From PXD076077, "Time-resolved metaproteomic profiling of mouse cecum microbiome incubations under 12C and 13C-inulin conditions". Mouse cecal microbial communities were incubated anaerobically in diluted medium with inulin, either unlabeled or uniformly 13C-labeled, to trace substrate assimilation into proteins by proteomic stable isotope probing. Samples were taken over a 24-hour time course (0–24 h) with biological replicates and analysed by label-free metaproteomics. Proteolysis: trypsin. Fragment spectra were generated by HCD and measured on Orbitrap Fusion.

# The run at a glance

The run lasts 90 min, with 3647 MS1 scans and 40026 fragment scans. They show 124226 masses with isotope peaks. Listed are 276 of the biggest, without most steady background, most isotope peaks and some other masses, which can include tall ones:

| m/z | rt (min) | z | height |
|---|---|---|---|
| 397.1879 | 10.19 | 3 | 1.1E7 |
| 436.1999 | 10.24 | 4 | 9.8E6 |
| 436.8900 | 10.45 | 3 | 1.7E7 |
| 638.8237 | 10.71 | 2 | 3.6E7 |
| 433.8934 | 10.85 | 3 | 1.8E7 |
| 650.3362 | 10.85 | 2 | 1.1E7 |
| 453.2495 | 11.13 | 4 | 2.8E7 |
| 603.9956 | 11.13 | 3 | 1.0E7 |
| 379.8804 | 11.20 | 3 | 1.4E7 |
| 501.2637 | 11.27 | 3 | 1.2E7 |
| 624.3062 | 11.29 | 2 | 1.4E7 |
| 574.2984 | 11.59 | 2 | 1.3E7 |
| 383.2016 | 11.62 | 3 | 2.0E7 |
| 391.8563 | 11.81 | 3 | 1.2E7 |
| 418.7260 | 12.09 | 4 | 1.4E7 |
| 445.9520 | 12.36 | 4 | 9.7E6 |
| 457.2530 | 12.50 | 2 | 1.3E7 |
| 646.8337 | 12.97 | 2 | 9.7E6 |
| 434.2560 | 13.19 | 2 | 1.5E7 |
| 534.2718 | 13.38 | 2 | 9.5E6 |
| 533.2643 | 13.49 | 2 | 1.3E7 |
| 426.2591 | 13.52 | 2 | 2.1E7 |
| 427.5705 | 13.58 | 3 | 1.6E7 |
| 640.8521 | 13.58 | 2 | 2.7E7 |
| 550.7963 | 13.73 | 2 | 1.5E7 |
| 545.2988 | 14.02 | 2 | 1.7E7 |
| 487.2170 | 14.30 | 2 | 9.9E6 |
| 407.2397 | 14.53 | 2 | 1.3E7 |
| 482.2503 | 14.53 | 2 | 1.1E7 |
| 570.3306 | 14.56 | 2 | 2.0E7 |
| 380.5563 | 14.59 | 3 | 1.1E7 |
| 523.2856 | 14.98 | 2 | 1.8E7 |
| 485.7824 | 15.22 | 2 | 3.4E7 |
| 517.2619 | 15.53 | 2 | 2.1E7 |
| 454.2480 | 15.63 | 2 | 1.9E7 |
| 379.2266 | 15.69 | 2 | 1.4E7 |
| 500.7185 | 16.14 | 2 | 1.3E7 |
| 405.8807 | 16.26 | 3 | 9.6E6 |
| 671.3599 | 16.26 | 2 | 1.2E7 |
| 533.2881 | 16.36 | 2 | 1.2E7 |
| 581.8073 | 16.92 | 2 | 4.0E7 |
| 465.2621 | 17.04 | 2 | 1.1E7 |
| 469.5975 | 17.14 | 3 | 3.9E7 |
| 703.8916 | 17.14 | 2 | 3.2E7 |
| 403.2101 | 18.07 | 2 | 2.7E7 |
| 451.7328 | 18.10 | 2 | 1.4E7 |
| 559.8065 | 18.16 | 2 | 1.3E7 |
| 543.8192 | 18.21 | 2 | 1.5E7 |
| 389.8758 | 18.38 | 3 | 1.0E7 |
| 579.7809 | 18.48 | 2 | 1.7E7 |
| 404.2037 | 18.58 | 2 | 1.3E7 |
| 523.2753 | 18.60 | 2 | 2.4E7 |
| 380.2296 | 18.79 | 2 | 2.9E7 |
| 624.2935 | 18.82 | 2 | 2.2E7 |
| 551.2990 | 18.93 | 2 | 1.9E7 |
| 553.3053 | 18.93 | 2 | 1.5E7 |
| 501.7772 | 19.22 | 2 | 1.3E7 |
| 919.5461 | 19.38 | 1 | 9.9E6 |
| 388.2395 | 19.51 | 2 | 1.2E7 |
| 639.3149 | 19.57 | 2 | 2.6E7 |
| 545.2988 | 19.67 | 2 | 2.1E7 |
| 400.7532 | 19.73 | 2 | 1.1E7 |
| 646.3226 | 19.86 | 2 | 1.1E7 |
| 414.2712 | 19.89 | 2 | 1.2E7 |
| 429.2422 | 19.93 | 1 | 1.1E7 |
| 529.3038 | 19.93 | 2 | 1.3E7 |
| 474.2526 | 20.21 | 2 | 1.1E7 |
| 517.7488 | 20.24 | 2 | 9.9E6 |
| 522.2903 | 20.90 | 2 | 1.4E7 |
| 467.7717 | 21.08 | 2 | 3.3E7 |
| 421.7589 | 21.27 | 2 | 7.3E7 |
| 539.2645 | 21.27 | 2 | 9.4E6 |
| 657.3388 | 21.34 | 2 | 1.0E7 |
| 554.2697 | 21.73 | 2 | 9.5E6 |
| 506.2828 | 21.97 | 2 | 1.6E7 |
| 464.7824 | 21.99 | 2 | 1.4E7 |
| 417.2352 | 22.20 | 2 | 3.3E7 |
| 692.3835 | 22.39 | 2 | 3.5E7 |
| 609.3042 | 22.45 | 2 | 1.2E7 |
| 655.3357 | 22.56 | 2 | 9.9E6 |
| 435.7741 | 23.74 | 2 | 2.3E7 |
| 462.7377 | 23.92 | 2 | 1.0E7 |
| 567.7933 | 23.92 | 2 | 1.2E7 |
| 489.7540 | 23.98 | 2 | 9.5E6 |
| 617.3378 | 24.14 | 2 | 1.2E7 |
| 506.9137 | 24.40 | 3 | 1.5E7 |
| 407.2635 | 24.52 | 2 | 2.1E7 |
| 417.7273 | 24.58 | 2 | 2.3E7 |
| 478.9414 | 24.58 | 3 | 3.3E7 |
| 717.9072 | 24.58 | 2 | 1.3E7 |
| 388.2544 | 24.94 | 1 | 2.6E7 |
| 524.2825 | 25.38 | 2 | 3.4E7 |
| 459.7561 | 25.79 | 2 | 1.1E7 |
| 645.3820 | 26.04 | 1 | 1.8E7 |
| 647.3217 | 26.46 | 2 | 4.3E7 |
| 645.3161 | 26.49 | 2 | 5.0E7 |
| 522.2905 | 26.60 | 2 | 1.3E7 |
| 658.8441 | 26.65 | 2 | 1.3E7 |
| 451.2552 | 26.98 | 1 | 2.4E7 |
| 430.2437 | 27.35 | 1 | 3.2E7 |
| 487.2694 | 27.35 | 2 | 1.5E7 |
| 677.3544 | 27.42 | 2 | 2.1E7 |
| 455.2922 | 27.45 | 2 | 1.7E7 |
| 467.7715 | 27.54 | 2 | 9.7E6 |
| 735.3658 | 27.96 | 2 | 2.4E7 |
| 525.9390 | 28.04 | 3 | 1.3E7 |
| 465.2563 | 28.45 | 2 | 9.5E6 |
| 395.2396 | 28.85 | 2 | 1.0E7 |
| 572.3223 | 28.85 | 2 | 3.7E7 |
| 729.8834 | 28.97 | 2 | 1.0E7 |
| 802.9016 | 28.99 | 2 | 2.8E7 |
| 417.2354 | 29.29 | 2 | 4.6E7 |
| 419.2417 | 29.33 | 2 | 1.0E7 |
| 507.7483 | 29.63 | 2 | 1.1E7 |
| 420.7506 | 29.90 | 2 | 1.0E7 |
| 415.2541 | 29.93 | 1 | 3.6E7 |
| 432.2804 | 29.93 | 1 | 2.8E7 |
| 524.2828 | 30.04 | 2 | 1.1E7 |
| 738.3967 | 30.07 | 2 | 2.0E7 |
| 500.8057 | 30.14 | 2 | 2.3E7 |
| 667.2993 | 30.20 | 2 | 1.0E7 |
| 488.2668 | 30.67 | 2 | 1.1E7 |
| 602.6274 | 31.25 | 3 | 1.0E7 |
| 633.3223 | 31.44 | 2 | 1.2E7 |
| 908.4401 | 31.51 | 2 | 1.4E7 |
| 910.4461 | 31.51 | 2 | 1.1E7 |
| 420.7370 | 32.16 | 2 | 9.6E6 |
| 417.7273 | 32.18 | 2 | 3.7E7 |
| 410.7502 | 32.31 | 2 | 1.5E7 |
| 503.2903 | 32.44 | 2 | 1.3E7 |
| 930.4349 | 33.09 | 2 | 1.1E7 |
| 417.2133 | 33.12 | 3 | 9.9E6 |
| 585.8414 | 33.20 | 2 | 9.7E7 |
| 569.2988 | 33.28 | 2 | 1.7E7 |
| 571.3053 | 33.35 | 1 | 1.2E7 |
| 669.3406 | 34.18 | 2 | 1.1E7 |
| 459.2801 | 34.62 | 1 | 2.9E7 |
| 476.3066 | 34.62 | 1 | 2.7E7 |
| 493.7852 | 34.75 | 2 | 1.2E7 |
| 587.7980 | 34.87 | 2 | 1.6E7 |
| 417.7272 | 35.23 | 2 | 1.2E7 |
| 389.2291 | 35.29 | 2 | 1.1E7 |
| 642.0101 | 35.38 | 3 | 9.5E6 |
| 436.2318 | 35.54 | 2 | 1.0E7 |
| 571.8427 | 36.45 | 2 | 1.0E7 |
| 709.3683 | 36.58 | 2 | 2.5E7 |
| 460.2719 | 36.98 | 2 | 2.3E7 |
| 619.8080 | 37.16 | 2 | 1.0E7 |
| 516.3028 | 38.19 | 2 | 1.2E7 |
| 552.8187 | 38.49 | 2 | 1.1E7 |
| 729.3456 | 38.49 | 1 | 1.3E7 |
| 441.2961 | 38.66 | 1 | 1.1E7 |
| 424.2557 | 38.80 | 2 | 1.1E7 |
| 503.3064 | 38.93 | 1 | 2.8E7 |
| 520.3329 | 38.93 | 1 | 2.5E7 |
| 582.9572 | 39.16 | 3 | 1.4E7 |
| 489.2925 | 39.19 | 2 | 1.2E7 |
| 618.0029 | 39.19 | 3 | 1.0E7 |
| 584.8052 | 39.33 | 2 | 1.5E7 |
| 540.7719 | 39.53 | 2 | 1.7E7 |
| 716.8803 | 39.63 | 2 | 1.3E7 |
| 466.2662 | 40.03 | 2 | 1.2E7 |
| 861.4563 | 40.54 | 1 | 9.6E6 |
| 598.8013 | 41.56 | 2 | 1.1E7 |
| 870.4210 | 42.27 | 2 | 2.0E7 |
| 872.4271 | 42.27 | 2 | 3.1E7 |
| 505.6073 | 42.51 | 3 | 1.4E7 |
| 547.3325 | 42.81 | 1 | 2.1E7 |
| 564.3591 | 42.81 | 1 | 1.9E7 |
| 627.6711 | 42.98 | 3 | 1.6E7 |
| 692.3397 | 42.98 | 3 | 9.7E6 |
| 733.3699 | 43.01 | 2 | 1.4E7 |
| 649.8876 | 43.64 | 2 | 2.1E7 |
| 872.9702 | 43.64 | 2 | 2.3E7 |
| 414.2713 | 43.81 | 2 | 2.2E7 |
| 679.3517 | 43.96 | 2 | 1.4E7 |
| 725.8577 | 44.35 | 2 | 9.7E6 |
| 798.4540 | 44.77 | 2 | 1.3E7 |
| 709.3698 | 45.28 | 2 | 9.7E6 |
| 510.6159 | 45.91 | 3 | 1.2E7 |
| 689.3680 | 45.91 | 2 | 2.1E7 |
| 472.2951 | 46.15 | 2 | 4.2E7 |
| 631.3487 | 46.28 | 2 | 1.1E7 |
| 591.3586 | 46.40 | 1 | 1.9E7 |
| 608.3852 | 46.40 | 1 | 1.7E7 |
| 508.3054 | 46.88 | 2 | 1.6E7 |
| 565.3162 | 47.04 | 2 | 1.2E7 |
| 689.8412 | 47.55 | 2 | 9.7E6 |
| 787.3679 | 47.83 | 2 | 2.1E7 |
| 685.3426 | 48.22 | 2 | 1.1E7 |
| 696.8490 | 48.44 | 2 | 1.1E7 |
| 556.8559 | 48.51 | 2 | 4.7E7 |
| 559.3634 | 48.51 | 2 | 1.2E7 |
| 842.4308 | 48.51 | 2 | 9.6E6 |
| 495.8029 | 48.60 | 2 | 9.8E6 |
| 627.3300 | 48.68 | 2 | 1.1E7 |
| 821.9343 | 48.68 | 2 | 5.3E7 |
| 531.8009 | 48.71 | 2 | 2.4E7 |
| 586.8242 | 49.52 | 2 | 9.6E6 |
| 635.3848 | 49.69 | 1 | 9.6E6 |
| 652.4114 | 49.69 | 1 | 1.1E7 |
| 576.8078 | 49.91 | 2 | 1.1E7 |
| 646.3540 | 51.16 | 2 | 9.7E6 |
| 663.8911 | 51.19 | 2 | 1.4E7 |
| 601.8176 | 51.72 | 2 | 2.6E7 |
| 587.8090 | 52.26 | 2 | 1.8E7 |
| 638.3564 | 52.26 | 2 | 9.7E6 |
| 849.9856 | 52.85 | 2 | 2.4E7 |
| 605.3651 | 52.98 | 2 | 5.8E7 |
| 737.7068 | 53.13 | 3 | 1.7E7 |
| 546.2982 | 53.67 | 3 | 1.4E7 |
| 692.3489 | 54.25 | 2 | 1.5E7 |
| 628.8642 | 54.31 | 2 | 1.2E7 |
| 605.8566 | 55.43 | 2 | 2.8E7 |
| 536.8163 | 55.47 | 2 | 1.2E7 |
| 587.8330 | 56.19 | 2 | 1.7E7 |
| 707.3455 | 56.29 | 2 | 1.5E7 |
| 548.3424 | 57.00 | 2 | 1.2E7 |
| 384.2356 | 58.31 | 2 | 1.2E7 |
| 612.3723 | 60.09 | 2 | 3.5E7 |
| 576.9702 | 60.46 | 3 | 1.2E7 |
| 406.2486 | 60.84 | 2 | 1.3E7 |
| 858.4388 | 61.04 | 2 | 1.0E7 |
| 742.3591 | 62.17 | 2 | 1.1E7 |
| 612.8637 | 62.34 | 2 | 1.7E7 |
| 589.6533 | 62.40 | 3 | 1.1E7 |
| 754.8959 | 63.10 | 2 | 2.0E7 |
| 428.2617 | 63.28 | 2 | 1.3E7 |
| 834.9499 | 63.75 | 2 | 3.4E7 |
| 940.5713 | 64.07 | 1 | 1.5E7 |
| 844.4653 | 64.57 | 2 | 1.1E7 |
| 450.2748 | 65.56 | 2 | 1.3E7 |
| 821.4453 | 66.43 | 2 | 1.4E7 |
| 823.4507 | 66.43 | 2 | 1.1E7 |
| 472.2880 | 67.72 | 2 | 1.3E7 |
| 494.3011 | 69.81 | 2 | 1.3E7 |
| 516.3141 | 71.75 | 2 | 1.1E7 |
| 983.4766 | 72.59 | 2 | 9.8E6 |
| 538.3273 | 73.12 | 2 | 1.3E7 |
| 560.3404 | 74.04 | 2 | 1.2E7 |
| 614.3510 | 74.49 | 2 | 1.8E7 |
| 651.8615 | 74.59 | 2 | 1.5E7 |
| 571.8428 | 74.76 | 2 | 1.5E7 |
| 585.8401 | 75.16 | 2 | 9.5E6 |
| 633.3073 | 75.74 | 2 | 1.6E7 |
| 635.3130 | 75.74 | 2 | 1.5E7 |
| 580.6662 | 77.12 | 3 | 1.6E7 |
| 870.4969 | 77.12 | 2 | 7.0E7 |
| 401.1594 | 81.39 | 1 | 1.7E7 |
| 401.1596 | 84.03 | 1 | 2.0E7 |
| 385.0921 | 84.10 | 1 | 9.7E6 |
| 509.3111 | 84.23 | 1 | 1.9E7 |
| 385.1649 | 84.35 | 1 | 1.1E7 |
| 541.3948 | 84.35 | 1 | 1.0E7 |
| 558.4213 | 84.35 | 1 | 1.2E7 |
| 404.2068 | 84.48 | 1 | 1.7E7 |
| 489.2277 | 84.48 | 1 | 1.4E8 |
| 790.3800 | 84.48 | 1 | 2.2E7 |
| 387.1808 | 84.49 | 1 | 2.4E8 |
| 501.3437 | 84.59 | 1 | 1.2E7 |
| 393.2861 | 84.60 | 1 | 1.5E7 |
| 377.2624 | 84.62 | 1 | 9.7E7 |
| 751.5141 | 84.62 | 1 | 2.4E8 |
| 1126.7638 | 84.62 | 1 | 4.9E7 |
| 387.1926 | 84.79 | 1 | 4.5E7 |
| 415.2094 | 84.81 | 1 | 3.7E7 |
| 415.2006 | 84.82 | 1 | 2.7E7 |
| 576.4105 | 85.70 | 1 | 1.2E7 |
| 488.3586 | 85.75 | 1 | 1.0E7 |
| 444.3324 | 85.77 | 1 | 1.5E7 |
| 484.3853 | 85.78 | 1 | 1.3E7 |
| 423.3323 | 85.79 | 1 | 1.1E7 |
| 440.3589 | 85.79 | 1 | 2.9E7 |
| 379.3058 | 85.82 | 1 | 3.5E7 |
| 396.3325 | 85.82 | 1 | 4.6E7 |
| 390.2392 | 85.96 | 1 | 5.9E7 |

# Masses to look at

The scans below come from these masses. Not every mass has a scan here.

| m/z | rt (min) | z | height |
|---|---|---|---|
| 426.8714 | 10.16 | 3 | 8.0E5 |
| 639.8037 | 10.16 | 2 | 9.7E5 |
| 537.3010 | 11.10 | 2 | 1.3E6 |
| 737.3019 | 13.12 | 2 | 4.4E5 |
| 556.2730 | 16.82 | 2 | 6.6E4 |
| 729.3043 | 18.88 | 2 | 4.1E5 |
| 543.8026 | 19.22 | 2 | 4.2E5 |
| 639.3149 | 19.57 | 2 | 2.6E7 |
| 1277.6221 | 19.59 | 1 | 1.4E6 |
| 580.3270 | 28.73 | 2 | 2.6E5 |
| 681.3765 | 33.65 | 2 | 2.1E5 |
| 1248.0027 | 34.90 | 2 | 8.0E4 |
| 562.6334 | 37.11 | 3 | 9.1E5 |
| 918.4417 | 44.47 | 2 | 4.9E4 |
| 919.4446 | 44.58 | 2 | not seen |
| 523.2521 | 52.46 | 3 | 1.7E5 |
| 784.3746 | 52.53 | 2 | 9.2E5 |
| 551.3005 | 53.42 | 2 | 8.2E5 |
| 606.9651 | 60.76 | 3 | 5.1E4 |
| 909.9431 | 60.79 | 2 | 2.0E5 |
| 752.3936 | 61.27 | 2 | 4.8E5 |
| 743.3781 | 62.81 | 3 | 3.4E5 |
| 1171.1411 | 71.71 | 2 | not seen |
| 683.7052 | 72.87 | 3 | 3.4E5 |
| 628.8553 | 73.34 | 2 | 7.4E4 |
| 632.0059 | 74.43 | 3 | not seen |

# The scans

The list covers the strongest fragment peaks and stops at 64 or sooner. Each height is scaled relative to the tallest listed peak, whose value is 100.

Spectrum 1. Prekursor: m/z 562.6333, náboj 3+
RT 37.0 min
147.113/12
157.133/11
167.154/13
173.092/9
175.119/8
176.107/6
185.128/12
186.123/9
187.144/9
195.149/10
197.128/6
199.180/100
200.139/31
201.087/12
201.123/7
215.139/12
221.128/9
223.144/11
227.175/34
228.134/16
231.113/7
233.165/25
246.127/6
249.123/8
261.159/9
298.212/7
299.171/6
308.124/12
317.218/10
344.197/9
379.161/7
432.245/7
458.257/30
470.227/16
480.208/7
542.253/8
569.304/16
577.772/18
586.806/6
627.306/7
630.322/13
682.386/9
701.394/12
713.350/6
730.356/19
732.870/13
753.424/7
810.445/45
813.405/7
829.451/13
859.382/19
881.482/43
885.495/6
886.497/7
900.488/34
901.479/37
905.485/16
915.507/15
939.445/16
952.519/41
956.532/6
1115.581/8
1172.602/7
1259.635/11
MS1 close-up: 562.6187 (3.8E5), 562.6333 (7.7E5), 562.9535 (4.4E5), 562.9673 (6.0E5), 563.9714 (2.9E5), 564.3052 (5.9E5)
Ions assigned: {"y1 +K": 147.113, "y3 +GL": 317.218, "y4 +D": 432.245, "y5 +H": 569.304, "y6 +I": 682.386, "y7 +A": 753.424, "y8 +G": 810.445, "y9 +A": 881.482, "y10 +A": 952.519, "y11 +Y": 1115.581, "y12 +G": 1172.602, "y12++": 586.806, "y13 +S": 1259.635, "y13++": 630.322, "y15++ +AE": 730.356, "b2 +II": 227.175, "b3 +A": 298.212, "a2": 199.180, "int(IA-CO)": 157.133, "int(AE-CO)": 173.092, "int(IA)": 185.128, "int(AE)": 201.087, "int(SGY)": 308.124, "int(SGYA)": 379.161}
Suggested sequence: IIAESGYAAGAIHDGLK
Reliability: high, 99%

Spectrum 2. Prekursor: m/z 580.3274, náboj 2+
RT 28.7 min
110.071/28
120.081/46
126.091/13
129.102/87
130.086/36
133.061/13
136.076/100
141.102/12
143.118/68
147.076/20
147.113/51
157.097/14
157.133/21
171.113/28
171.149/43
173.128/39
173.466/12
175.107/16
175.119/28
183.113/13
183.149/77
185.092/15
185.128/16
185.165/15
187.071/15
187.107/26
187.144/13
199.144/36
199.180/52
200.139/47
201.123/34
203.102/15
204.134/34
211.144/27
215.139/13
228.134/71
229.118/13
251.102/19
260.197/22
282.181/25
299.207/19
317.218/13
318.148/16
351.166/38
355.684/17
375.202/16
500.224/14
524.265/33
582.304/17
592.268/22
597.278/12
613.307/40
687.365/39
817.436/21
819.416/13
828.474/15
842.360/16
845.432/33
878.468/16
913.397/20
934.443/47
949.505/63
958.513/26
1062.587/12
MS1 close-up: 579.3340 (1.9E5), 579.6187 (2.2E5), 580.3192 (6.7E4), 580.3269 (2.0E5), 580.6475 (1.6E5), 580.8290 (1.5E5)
Ions assigned: {"y1 +K": 147.113, "y8": 878.468, "y9 +A": 949.505, "y10 +I": 1062.587, "b2 +PI": 211.144, "b3 +A": 282.181, "y1-H2O": 129.102, "y1-NH3": 130.086, "a2": 183.149, "imm F": 120.081}
Suggested sequence: PIAAQQGISFK
Reliability: medium, 65%

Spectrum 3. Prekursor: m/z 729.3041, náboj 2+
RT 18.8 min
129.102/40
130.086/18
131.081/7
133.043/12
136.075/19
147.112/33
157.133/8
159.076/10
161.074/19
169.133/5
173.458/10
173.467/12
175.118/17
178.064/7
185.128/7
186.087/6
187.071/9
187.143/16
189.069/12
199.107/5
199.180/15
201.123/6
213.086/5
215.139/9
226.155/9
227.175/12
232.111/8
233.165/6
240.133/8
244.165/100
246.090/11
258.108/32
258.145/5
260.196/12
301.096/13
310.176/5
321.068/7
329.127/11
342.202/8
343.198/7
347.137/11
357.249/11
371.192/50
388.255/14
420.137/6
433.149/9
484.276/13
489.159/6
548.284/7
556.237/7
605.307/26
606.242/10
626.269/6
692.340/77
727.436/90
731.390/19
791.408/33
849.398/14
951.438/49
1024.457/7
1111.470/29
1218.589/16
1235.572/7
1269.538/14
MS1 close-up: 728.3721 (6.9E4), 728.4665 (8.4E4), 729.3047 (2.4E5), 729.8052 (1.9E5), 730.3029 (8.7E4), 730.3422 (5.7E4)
Ions assigned: {"y1 +K": 147.112, "y2 +I": 260.196, "y4 +GA": 388.255, "y5 +C(+57.02)": 548.284, "y6 +G": 605.307, "y7 +S": 692.340, "y8 +V": 791.408, "y9 +C(+57.02)": 951.438, "y10 +C(+57.02)": 1111.470, "y10++": 556.237, "y12 +GT": 1269.538, "b2 +GM": 189.069, "b3 +G": 246.090, "b4 +T": 347.137, "y1-H2O": 129.102, "y1-NH3": 130.086, "y12-H2O++": 626.269, "b4-H2O": 329.127, "b5-H2O": 489.159, "a2": 161.074, "int(C(+57.02)C(+57.02)V)": 420.137, "imm C(cam)": 133.043}
Suggested sequence: GMGTC(+57.02)C(+57.02)VSGC(+57.02)GAIK
Reliability: high, 99%

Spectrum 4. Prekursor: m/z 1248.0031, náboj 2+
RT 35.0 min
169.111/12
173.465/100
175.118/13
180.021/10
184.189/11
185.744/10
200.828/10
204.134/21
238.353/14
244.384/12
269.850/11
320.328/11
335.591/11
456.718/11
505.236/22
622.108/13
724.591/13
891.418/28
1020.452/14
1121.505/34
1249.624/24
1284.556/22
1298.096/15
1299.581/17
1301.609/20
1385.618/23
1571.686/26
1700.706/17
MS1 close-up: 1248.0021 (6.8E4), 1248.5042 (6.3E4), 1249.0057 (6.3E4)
Ions assigned: none made
Suggested sequence: unidentified

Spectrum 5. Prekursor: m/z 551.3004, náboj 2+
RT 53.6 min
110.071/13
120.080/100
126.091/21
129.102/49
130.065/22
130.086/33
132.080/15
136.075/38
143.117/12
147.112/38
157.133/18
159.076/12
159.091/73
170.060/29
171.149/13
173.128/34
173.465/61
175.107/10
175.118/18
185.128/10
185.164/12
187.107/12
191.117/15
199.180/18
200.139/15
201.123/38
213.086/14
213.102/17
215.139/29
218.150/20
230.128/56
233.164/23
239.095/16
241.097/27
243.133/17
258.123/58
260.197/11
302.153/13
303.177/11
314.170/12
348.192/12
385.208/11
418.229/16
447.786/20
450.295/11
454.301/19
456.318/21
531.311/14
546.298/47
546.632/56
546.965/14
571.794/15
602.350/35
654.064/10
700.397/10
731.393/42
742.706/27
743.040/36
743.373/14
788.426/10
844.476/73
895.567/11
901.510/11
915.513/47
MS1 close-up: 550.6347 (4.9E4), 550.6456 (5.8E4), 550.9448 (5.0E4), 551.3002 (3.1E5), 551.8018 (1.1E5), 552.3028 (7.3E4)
Ions assigned: {"y1 +K": 147.112, "y2 +A": 218.150, "y4 +AE": 418.229, "y5 +L": 531.311, "y6 +A": 602.350, "y7 +E": 731.393, "y8 +L": 844.476, "y9 +A": 915.513, "b2 +WA": 258.123, "y1-H2O": 129.102, "y1-NH3": 130.086, "y2-H2O": 200.139, "y2-NH3": 201.123, "a2": 230.128, "int(ALE)": 314.170, "int(ALEA)": 385.208, "imm W": 159.091}
Suggested sequence: WALEALAEAK
Reliability: high, 99%

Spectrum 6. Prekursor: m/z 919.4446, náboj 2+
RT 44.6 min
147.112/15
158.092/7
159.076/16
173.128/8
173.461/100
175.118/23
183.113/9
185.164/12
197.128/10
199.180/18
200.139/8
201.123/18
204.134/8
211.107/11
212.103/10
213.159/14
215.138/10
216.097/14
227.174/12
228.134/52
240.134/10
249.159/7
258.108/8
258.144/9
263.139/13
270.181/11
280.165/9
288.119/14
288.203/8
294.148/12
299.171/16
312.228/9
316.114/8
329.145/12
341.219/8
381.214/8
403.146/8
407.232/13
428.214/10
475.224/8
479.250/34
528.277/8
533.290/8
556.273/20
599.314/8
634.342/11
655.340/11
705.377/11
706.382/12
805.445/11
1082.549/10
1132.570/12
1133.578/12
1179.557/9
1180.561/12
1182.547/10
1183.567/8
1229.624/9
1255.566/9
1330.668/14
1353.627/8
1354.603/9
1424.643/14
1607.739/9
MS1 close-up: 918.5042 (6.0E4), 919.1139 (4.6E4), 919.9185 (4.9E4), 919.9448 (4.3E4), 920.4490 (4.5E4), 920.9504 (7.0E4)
Ions assigned: {"y1 +K": 147.112, "y2 +M(+15.99)": 294.148, "y3 +I": 407.232, "y10": 1179.557, "y14": 1607.739, "b2 +VQ": 228.134, "b3 +A": 299.171, "b4 +E": 428.214, "b2-NH3": 211.107, "a2": 200.139, "y10 M+1": 1180.561}
Suggested sequence: VQAEDITEDNIAEIM(+15.99)K at M+3
Reliability: fairly high, 90%

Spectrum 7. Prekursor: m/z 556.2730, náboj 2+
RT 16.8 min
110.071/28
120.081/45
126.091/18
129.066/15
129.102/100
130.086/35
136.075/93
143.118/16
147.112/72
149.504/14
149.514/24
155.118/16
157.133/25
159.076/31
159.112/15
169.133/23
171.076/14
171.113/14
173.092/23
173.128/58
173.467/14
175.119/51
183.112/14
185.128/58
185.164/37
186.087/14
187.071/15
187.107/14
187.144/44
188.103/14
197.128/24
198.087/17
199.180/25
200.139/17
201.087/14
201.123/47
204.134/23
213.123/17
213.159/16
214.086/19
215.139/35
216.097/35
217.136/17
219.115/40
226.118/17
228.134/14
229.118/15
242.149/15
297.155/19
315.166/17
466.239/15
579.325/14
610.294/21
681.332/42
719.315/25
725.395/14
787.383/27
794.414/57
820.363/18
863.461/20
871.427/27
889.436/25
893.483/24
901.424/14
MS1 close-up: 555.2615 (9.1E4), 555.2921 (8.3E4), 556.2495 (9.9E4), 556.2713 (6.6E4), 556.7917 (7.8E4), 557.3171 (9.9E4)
Ions assigned: {"y1 +R": 175.119, "y4 +YGA": 466.239, "y5 +I": 579.325, "b2 +DA": 187.071, "a2": 159.076, "imm Y": 136.075}
Suggested sequence: DASSTAIYGAR
Reliability: medium, 80%

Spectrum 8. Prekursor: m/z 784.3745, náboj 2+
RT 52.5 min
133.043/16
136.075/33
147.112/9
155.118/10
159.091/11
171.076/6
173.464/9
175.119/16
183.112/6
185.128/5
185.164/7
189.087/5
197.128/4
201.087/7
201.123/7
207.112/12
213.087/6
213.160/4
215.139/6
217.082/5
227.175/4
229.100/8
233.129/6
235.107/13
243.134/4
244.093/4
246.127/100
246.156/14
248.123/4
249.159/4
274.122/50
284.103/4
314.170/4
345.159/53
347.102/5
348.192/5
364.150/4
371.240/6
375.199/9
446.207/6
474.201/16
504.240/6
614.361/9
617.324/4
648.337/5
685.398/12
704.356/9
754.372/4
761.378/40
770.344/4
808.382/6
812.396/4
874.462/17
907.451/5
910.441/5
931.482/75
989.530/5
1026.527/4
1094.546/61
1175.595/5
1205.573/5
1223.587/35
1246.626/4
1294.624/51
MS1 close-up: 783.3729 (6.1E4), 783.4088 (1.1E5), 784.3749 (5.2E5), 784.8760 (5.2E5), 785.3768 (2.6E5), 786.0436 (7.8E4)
Ions assigned: {"y1 +R": 175.119, "y2 +A": 246.156, "y3 +E": 375.199, "y4 +E": 504.240, "y5 +L": 617.324, "y6 +S": 704.356, "y7 +G": 761.378, "y8 +L": 874.462, "y9 +G": 931.482, "y10 +Y": 1094.546, "y11 +E": 1223.587, "y12 +A": 1294.624, "b2 +C(+57.02)L": 274.122, "b3 +A": 345.159, "b4 +E": 474.201, "y11-H2O": 1205.573, "a1": 133.043, "a2": 246.127, "a4": 446.207, "int(SL-H2O)": 183.112, "int(LA)": 185.128, "int(AE)": 201.087, "int(SL)": 201.123, "int(LE-CO)": 215.139, "int(LE)": 243.134, "int(LAE)": 314.170, "int(AEY)": 364.150, "imm Y": 136.075}
Suggested sequence: C(+57.02)LAEYGLGSLEEAR
Reliability: high, 99%

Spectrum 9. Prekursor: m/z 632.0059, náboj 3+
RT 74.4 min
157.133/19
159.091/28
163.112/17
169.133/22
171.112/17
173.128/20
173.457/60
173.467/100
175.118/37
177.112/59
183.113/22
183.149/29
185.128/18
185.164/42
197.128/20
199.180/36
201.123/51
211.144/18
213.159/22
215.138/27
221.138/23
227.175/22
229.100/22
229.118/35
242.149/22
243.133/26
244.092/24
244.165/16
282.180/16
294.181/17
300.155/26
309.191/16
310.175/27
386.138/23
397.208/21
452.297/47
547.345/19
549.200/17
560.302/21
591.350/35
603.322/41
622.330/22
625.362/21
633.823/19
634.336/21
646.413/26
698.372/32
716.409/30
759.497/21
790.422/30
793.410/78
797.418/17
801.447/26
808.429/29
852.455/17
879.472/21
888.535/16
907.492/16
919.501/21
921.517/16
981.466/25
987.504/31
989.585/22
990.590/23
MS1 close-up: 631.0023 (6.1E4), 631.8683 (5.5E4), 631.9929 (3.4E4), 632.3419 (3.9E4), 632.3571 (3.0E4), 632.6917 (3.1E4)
Ions assigned: {"y2 +YK": 310.175, "y7": 793.410, "y7++": 397.208, "y9 +GM": 981.466, "b6": 698.372}
Suggested sequence: VQELLDIVGMPSDAIYK at M+3
Reliability: very low, 25%

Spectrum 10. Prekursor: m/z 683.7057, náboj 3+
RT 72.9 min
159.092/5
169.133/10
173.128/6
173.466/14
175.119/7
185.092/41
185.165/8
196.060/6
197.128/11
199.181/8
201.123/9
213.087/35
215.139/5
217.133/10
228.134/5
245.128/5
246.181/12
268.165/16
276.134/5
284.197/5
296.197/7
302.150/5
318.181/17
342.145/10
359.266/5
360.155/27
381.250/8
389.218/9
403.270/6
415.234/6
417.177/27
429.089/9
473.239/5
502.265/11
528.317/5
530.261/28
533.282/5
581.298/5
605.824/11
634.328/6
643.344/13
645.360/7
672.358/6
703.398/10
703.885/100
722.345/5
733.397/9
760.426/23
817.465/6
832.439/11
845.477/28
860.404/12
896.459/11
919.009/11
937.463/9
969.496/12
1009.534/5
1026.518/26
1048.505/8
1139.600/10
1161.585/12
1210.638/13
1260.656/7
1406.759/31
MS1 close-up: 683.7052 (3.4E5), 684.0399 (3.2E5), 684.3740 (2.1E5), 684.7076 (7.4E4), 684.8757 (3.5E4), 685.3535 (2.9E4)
Ions assigned: {"y2 +VK": 246.181, "y3 +I": 359.266, "y7": 703.398, "y8 +E": 832.439, "y9 +H": 969.496, "y10 +G": 1026.518, "y11 +L": 1139.600, "y12 +A": 1210.638, "y12++": 605.824, "y14 +PV": 1406.759, "y14++": 703.885, "y15++ +I": 760.426, "y17++ +GL": 845.477, "y18++ +F": 919.009, "y19+++ +P": 645.360, "b2 +DP": 213.087, "b3 +F": 360.155, "b4 +G": 417.177, "b5 +L": 530.261, "b6 +I": 643.344, "b3-H2O": 342.145, "a2": 185.092, "a5": 502.265, "int(PV-CO)": 169.133, "int(PV)": 197.128, "int(PF-CO)": 217.133, "int(PF)": 245.128, "int(PVA)": 268.165, "int(GLI)": 284.197, "int(PFG)": 302.150, "int(FGL)": 318.181, "int(GLIP)": 381.250, "int(PFGL)": 415.234, "int(PFGLI)": 528.317}
Suggested sequence: DPFGLIPVALGHEGTGEIVK
Reliability: high, 99%

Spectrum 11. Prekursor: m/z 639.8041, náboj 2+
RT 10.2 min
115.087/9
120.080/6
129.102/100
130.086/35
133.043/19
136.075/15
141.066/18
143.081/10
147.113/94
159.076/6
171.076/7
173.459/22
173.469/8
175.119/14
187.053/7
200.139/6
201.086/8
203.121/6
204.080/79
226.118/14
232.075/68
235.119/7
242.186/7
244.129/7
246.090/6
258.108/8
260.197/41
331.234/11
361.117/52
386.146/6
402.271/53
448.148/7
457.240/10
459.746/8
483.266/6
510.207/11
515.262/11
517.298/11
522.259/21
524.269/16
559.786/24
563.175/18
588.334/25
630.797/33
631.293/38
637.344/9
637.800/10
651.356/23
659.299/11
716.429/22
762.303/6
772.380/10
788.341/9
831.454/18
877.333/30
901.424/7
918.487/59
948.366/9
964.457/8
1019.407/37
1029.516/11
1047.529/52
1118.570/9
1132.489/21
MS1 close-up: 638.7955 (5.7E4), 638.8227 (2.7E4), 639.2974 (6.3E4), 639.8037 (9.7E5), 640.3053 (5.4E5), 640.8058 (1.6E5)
Ions assigned: {"y1 +K": 147.113, "y2 +L": 260.197, "y3 +A": 331.234, "y4 +A": 402.271, "y5 +D": 517.298, "y6 +A": 588.334, "y7 +K": 716.429, "y8 +D": 831.454, "y9 +S": 918.487, "y9++": 459.746, "y10 +E": 1047.529, "y10++": 524.269, "y11 +A": 1118.570, "y11++": 559.786, "b2 +C(+57.02)A": 232.075, "b3 +E": 361.117, "b4 +S": 448.148, "b5 +D": 563.175, "b7 +KA": 762.303, "b8 +D": 877.333, "b9 +A": 948.366, "b10 +A": 1019.407, "b10++": 510.207, "b11 +L": 1132.489, "y1-H2O": 129.102, "y1-NH3": 130.086, "y2-H2O": 242.186, "y10-H2O": 1029.516, "y10-H2O++": 515.262, "a1": 133.043, "a2": 204.080, "p-H2O++": 630.797, "p-NH3++": 631.293, "int(AA-CO)": 115.087, "int(AA)": 143.081, "int(KA)": 200.139, "int(AE)": 201.086, "int(DK)": 244.129, "int(ADA)": 258.108}
Suggested sequence: C(+57.02)AESDKADAALK
Reliability: high, 99%

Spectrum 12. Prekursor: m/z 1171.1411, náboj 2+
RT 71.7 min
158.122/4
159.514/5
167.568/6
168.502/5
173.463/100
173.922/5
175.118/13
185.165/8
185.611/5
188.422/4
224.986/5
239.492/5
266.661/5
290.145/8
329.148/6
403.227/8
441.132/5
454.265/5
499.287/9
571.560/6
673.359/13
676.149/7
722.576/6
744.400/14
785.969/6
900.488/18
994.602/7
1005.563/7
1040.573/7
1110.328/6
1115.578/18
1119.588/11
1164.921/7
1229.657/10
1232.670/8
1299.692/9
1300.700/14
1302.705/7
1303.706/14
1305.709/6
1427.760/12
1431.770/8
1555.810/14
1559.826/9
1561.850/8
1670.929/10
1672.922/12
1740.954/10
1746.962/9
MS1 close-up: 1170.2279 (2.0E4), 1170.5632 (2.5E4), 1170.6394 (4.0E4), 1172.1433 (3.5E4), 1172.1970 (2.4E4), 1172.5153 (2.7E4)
Ions assigned: {"y1 +R": 175.118, "y2 +D": 290.145, "y3 +I": 403.227, "y6 +GVN": 673.359, "y7 +A": 744.400, "y9 +GV": 900.488, "y11 +NT": 1115.578, "y13 +AI": 1299.692, "y14 +Q": 1427.760, "y15 +Q": 1555.810, "b5": 499.287, "b10": 1040.573, "a2": 185.165, "y13 M+1": 1300.700}
Suggested sequence: LVTNATALQQAINTGVAGVNIDR at M+2
Reliability: high, 99%

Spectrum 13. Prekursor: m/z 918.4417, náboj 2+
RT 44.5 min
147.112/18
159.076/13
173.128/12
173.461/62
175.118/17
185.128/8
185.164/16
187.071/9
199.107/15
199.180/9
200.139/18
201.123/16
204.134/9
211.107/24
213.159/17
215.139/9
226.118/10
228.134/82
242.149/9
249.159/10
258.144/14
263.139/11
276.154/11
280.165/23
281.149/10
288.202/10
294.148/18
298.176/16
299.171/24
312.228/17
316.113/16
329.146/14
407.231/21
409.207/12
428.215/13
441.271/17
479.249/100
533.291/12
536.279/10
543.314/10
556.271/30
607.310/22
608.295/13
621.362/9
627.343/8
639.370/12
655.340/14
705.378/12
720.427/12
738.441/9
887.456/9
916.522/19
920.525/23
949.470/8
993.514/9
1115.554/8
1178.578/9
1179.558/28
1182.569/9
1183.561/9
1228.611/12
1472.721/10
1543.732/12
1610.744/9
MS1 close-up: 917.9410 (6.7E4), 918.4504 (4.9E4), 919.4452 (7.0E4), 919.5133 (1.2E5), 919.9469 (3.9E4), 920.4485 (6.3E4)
Ions assigned: {"y1 +K": 147.112, "y2 +M(+15.99)": 294.148, "y3 +I": 407.231, "y4 +E": 536.279, "y5 +A": 607.310, "y8 +DNI": 949.470, "y10 +TE": 1179.558, "b2 +VQ": 228.134, "b3 +A": 299.171, "b4 +E": 428.215, "y5-CH4SO": 543.314, "y10-CH4SO": 1115.554, "b2-NH3": 211.107, "a2": 200.139, "int(AED)": 316.113, "int(QAE)": 329.146}
Suggested sequence: VQAEDITEDNIAEIM(+15.99)K at M+1
Reliability: high, 99%

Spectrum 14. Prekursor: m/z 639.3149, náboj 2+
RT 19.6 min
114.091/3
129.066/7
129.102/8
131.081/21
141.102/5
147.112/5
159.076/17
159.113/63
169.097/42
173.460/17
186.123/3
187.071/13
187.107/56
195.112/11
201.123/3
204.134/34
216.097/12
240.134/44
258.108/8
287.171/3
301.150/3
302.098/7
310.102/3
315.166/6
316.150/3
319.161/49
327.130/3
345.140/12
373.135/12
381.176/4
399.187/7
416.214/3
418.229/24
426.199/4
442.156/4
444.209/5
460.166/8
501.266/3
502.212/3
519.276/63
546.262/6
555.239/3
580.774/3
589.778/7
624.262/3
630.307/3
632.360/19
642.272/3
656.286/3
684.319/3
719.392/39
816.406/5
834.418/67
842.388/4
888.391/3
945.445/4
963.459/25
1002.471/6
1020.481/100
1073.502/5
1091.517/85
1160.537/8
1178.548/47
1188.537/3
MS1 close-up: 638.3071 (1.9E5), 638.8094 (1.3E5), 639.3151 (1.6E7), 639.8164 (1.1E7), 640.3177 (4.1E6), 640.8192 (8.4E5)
Ions assigned: {"y1 +K": 147.112, "y2 +G": 204.134, "y3 +D": 319.161, "y4 +V": 418.229, "y5 +T": 519.276, "y6 +I": 632.360, "y7 +S": 719.392, "y8 +D": 834.418, "y9 +E": 963.459, "y10 +G": 1020.481, "y11 +A": 1091.517, "y11++": 546.262, "y12 +S": 1178.548, "y12++": 589.778, "b2 +VS": 187.107, "b4 +AG": 315.166, "b5 +E": 444.209, "y1-H2O": 129.102, "y2-H2O": 186.123, "y3-H2O": 301.150, "y5-H2O": 501.266, "y8-H2O": 816.406, "y9-H2O": 945.445, "y10-H2O": 1002.471, "y11-H2O": 1073.502, "y12-H2O": 1160.537, "y12-H2O++": 580.774, "b2-H2O": 169.097, "b3-H2O": 240.134, "b5-H2O": 426.199, "b9-H2O": 842.388, "a2": 159.113, "a4": 287.171, "a5": 416.214, "p-H2O++": 630.307, "int(AG)": 129.066, "int(SA-CO)": 131.081, "int(SA)": 159.076, "int(GE)": 187.071, "int(SI)": 201.123, "int(SAG)": 216.097, "int(AGE)": 258.108, "int(GED)": 302.098, "int(DSI)": 316.150, "int(SAGE)": 345.140, "int(AGED)": 373.135}
Suggested sequence: VSAGEDSITVDGK
Reliability: high, 99%

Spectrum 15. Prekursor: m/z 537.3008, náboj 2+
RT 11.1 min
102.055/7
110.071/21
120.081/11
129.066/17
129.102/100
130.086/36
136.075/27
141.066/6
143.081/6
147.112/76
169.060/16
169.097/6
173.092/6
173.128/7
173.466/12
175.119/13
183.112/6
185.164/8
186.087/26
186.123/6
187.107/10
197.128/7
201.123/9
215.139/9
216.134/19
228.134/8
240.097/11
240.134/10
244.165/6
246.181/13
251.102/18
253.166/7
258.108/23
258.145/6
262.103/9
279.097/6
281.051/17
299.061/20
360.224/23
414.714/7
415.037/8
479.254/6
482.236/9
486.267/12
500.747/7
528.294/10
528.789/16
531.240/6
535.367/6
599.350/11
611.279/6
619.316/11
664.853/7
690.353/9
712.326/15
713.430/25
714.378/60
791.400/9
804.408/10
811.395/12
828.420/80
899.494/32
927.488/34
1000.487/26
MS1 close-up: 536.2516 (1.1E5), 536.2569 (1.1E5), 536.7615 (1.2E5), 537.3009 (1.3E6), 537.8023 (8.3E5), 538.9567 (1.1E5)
Ions assigned: {"y1 +K": 147.112, "y2 +V": 246.181, "y3 +N": 360.224, "y7": 804.408, "b4": 486.267, "b5 +I": 599.350, "b6 +D": 714.378, "b7 +N": 828.420, "b7++": 414.714, "b8 +V": 927.488, "y1-H2O": 129.102, "y1-NH3": 130.086, "b2-NH3": 253.166, "b7-NH3": 811.395, "a8": 899.494, "p-H2O++": 528.294, "p-NH3++": 528.789, "imm E": 102.055}
Suggested sequence: LRSEIDNVK
Reliability: fairly high, 90%

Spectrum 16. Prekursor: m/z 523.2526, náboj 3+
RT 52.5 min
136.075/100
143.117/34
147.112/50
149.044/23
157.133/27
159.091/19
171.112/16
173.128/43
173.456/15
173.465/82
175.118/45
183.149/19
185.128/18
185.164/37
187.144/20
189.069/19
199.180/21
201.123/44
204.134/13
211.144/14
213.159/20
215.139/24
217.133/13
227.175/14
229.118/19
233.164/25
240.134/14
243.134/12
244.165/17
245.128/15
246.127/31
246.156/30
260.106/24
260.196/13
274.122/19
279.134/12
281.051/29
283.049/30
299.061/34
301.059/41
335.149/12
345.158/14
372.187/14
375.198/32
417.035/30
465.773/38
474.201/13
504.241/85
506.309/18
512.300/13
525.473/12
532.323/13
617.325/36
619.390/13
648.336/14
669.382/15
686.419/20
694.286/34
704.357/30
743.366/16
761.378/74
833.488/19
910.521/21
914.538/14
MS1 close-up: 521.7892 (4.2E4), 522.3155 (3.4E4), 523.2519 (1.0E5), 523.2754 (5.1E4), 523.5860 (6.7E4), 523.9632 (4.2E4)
Same neutral mass as scan 8, at another charge and at about the same time. The peaks in common include scan 8's b4, y1, y2, y3, y4, y5, y6 and y7.
Ions assigned: {"y1 +R": 175.118, "y2 +A": 246.156, "y3 +E": 375.198, "y4 +E": 504.241, "y5 +L": 617.325, "y6 +S": 704.357, "y7 +G": 761.378, "b2 +C(+57.02)L": 274.122, "b3 +A": 345.158, "b4 +E": 474.201, "b6 +YG": 694.286, "y7-H2O": 743.366, "y7-H2O++": 372.187, "a2": 246.127, "imm Y": 136.075}
Suggested sequence: C(+57.02)LAEYGLGSLEEAR
Reliability: high, 99%

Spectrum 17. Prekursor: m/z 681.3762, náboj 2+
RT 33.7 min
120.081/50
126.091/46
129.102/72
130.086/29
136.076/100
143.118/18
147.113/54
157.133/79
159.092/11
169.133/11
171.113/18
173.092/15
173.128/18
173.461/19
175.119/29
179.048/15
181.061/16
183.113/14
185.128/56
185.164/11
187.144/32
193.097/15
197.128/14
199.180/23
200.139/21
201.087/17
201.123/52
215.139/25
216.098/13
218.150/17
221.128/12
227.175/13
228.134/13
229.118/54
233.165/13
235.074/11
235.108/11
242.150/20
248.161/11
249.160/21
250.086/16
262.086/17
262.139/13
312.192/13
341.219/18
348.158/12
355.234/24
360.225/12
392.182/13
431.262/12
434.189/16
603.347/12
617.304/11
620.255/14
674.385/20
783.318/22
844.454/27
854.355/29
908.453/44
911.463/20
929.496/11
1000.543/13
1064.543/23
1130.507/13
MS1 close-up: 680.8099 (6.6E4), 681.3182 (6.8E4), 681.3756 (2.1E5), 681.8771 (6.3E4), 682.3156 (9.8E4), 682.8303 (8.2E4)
Ions assigned: {"y1 +K": 147.113, "y2 +A": 218.150, "y4 +AA": 360.225, "y5 +A": 431.262, "y7 +TA": 603.347, "y8 +A": 674.385, "y10 +SM(+15.99)": 908.453, "y12 +GV": 1064.543, "b2 +AI": 185.128, "b4 +LG": 355.234, "y1-H2O": 129.102, "y1-NH3": 130.086, "y2-H2O": 200.139, "y2-NH3": 201.123, "y10-CH4SO": 844.454, "y12-CH4SO": 1000.543, "a2": 157.133}
Suggested sequence: AILGVSM(+15.99)ATAAAAAK
Reliability: high, 99%

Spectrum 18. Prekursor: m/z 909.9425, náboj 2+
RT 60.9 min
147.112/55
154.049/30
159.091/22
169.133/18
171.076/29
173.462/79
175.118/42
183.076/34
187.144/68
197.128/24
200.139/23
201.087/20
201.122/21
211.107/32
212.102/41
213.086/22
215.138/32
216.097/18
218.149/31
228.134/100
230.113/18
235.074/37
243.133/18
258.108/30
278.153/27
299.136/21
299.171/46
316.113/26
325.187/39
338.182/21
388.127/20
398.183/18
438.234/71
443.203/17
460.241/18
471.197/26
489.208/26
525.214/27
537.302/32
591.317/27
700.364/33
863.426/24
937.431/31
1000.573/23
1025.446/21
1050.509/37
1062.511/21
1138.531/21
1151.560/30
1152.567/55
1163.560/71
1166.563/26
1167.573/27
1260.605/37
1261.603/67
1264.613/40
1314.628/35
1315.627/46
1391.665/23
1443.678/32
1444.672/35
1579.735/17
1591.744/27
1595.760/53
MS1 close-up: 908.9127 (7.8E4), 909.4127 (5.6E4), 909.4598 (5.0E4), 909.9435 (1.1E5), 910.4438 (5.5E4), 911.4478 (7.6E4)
Ions assigned: {"y1 +K": 147.112, "y2 +M": 278.153, "y5 +AEI": 591.317, "y9": 1062.511, "y10 +T": 1163.560, "y12 +DI": 1391.665, "y14 +AE": 1591.744, "b2 +VQ": 228.134, "b3 +A": 299.171, "b2-NH3": 211.107, "a2": 200.139, "int(AED)": 316.113}
Suggested sequence: VQAEDITEDNIAEIMK
Reliability: high, 99%

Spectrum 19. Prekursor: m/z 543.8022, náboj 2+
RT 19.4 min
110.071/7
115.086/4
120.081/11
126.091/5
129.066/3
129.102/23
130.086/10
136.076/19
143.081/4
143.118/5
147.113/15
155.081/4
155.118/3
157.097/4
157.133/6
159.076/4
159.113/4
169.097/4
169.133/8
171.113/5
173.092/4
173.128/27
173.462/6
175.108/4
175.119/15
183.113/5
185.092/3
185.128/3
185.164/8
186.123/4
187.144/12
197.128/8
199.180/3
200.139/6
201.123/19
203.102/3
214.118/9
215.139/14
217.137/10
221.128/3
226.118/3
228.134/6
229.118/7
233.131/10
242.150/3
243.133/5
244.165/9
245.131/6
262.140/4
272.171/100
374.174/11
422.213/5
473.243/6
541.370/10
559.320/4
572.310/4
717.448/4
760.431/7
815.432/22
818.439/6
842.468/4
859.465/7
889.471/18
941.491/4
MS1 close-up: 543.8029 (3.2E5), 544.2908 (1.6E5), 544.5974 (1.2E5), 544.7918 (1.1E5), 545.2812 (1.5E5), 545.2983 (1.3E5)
Ions assigned: {"y1 +R": 175.119, "y2 +P": 272.171, "y7": 842.468, "b2 +ML": 245.131, "b3 +E": 374.174, "b4 +V": 473.243, "b5 +V": 572.310, "b7 +KD": 815.432, "a2": 217.137}
Suggested sequence: MLEVVKDPR
Reliability: high, 99%

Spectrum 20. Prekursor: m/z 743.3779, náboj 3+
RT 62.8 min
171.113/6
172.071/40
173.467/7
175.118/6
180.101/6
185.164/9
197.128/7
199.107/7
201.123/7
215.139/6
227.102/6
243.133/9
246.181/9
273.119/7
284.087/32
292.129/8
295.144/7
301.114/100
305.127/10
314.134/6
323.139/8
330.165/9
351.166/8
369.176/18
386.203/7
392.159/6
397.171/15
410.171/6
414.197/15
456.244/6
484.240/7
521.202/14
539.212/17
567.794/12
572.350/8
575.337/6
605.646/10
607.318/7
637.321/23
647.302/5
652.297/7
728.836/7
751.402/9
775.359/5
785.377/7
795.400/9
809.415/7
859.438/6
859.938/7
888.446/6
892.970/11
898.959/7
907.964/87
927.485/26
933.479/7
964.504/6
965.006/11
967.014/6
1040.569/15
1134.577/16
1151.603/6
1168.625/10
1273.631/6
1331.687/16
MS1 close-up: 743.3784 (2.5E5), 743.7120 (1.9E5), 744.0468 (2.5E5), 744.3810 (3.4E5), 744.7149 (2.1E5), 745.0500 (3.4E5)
Ions assigned: {"y2 +VK": 246.181, "y5 +SEI": 575.337, "y9": 927.485, "y10 +L": 1040.569, "y11 +Q": 1168.625, "y12 +Y": 1331.687, "y14++ +GL": 751.402, "y16++ +TD": 859.438, "y17++ +P": 907.964, "y18++ +L": 964.504, "b2 +GN": 172.071, "b3 +E": 301.114, "b4 +L": 414.197, "y11-NH3": 1151.603, "y17-H2O++": 898.959, "b3-NH3": 284.087, "b4-NH3": 397.171, "a3": 273.119, "a4": 386.203, "int(GL)": 171.113, "int(PT)": 199.107, "int(EL-CO)": 215.139, "int(EL)": 243.133, "int(YQ)": 292.129, "int(PTD)": 314.134, "int(SEI)": 330.165, "int(PTDGL)": 484.240, "int(PTDGLY)": 647.302, "y16++ M+1": 859.938, "y18++ M+1": 965.006}
Suggested sequence: GNELPTDGLYQLGSHASEIVK
Reliability: high, 99%

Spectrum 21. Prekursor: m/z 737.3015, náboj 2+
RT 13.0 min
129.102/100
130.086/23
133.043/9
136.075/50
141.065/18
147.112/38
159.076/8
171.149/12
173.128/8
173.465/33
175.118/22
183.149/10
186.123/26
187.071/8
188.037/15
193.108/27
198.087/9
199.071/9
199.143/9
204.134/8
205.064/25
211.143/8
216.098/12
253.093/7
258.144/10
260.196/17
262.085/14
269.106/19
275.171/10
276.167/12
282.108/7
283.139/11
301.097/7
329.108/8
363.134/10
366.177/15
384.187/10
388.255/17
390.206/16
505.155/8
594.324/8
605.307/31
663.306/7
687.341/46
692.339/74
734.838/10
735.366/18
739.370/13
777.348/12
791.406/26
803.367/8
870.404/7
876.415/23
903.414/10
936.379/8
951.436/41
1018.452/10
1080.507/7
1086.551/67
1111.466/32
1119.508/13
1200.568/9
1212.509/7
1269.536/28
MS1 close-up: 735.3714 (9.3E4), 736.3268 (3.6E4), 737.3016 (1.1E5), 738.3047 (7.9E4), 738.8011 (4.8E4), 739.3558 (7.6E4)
Relative to scan 3, the neutral mass is about 15.99 Da heavier. Recurring here: scan 3's y2, y4, y6, y7, y8, y9, y10 and y12. Shifted by that mass: that scan's b2 to 205.064, b3 to 262.085, b4 to 363.134.
Ions assigned: {"y1 +K": 147.112, "y2 +I": 260.196, "y4 +GA": 388.255, "y6 +GC(+57.02)": 605.307, "y7 +S": 692.339, "y8 +V": 791.406, "y9 +C(+57.02)": 951.436, "y10 +C(+57.02)": 1111.466, "y11 +T": 1212.509, "y12 +G": 1269.536, "b2 +GM(+15.99)": 205.064, "b3 +G": 262.085, "b4 +T": 363.134, "y1-H2O": 129.102, "y1-NH3": 130.086, "b2-CH4SO": 141.065, "b3-CH4SO": 198.087, "b5-H2O": 505.155, "imm C(cam)": 133.043}
Suggested sequence: GM(+15.99)GTC(+57.02)C(+57.02)VSGC(+57.02)GAIK
Reliability: high, 99%

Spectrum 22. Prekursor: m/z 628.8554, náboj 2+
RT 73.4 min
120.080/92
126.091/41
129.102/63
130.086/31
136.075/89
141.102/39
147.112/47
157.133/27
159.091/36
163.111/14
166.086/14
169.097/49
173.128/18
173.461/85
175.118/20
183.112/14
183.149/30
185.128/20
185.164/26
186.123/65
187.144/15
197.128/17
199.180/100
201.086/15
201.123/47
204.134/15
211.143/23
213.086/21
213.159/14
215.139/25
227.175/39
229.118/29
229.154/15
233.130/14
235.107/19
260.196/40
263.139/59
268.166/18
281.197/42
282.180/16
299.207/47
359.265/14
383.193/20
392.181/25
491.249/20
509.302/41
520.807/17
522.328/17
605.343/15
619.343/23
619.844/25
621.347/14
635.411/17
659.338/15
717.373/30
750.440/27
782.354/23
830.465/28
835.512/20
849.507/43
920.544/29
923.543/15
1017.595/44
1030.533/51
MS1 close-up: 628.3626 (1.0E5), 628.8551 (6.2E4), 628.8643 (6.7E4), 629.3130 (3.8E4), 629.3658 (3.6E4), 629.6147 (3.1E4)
Ions assigned: {"y1 +K": 147.112, "y5": 717.373, "y8 +AEL": 1030.533, "b2 +LL": 227.175, "y1-H2O": 129.102, "y1-NH3": 130.086, "b5-H2O": 522.328, "a2": 199.180, "p-H2O++": 619.844, "imm W": 159.091}
Suggested sequence: LLAELPTWWK
Reliability: medium, 75%

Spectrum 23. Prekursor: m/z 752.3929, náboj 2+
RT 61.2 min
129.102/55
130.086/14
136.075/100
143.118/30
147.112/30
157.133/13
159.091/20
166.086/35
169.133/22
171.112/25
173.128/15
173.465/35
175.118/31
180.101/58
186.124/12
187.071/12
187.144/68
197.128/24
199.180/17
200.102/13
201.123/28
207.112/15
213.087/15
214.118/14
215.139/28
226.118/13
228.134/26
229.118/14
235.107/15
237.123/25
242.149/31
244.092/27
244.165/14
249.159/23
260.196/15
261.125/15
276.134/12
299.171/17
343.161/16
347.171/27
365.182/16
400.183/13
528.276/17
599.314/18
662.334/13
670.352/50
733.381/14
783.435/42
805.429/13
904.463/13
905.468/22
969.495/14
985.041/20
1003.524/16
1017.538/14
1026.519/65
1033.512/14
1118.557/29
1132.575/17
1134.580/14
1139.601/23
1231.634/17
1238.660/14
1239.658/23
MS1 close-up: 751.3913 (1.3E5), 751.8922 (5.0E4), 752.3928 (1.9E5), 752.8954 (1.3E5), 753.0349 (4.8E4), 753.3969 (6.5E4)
Ions assigned: {"y1 +F": 166.086, "y2 +A": 237.123, "y3 +Q": 365.182, "y9": 905.468, "b6": 528.276, "b7 +A": 599.314, "b8 +A": 670.352, "b9 +I": 783.435, "b11 +GE": 969.495, "b12 +G": 1026.519, "b13 +L": 1139.601, "y3-H2O": 347.171, "int(AAA)": 214.118, "int(AIG)": 242.149, "int(GEG)": 244.092, "int(GLQ)": 299.171}
Suggested sequence: KAADAAAAIGEGLQAF
Reliability: high, 99%

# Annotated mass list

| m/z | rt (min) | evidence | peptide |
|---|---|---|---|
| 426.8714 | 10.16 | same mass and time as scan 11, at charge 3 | C(+57.02)AESDKADAALK |
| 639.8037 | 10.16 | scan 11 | C(+57.02)AESDKADAALK |
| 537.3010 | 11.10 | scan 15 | LRSEIDNVK |
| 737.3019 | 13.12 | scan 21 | GM(+15.99)GTC(+57.02)C(+57.02)VSGC(+57.02)GAIK |
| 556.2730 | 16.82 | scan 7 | DASSTAIYGAR (uncertain) |
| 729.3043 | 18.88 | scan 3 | GMGTC(+57.02)C(+57.02)VSGC(+57.02)GAIK |
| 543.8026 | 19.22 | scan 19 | MLEVVKDPR |
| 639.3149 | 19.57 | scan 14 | VSAGEDSITVDGK |
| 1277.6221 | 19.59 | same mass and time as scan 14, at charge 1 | VSAGEDSITVDGK |
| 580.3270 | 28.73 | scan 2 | PIAAQQGISFK (uncertain) |
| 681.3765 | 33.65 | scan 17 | AILGVSM(+15.99)ATAAAAAK |
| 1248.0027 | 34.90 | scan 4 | unknown |
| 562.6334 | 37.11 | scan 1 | IIAESGYAAGAIHDGLK |
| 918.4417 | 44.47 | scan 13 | VQAEDITEDNIAEIM(+15.99)K at M+1 |
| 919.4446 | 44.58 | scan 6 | VQAEDITEDNIAEIM(+15.99)K at M+3 |
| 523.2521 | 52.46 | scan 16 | C(+57.02)LAEYGLGSLEEAR |
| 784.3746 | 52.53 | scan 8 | C(+57.02)LAEYGLGSLEEAR |
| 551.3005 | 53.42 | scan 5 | WALEALAEAK |
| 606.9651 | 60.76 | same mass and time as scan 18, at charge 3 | VQAEDITEDNIAEIMK |
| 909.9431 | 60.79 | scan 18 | VQAEDITEDNIAEIMK |
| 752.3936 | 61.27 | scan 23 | KAADAAAAIGEGLQAF |
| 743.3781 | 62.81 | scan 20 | GNELPTDGLYQLGSHASEIVK |
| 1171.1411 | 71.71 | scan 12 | LVTNATALQQAINTGVAGVNIDR at M+2 |
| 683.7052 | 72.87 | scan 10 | DPFGLIPVALGHEGTGEIVK |
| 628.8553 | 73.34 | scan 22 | LLAELPTWWK (uncertain) |
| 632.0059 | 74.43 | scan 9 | VQELLDIVGMPSDAIYK at M+3 (only a guess) |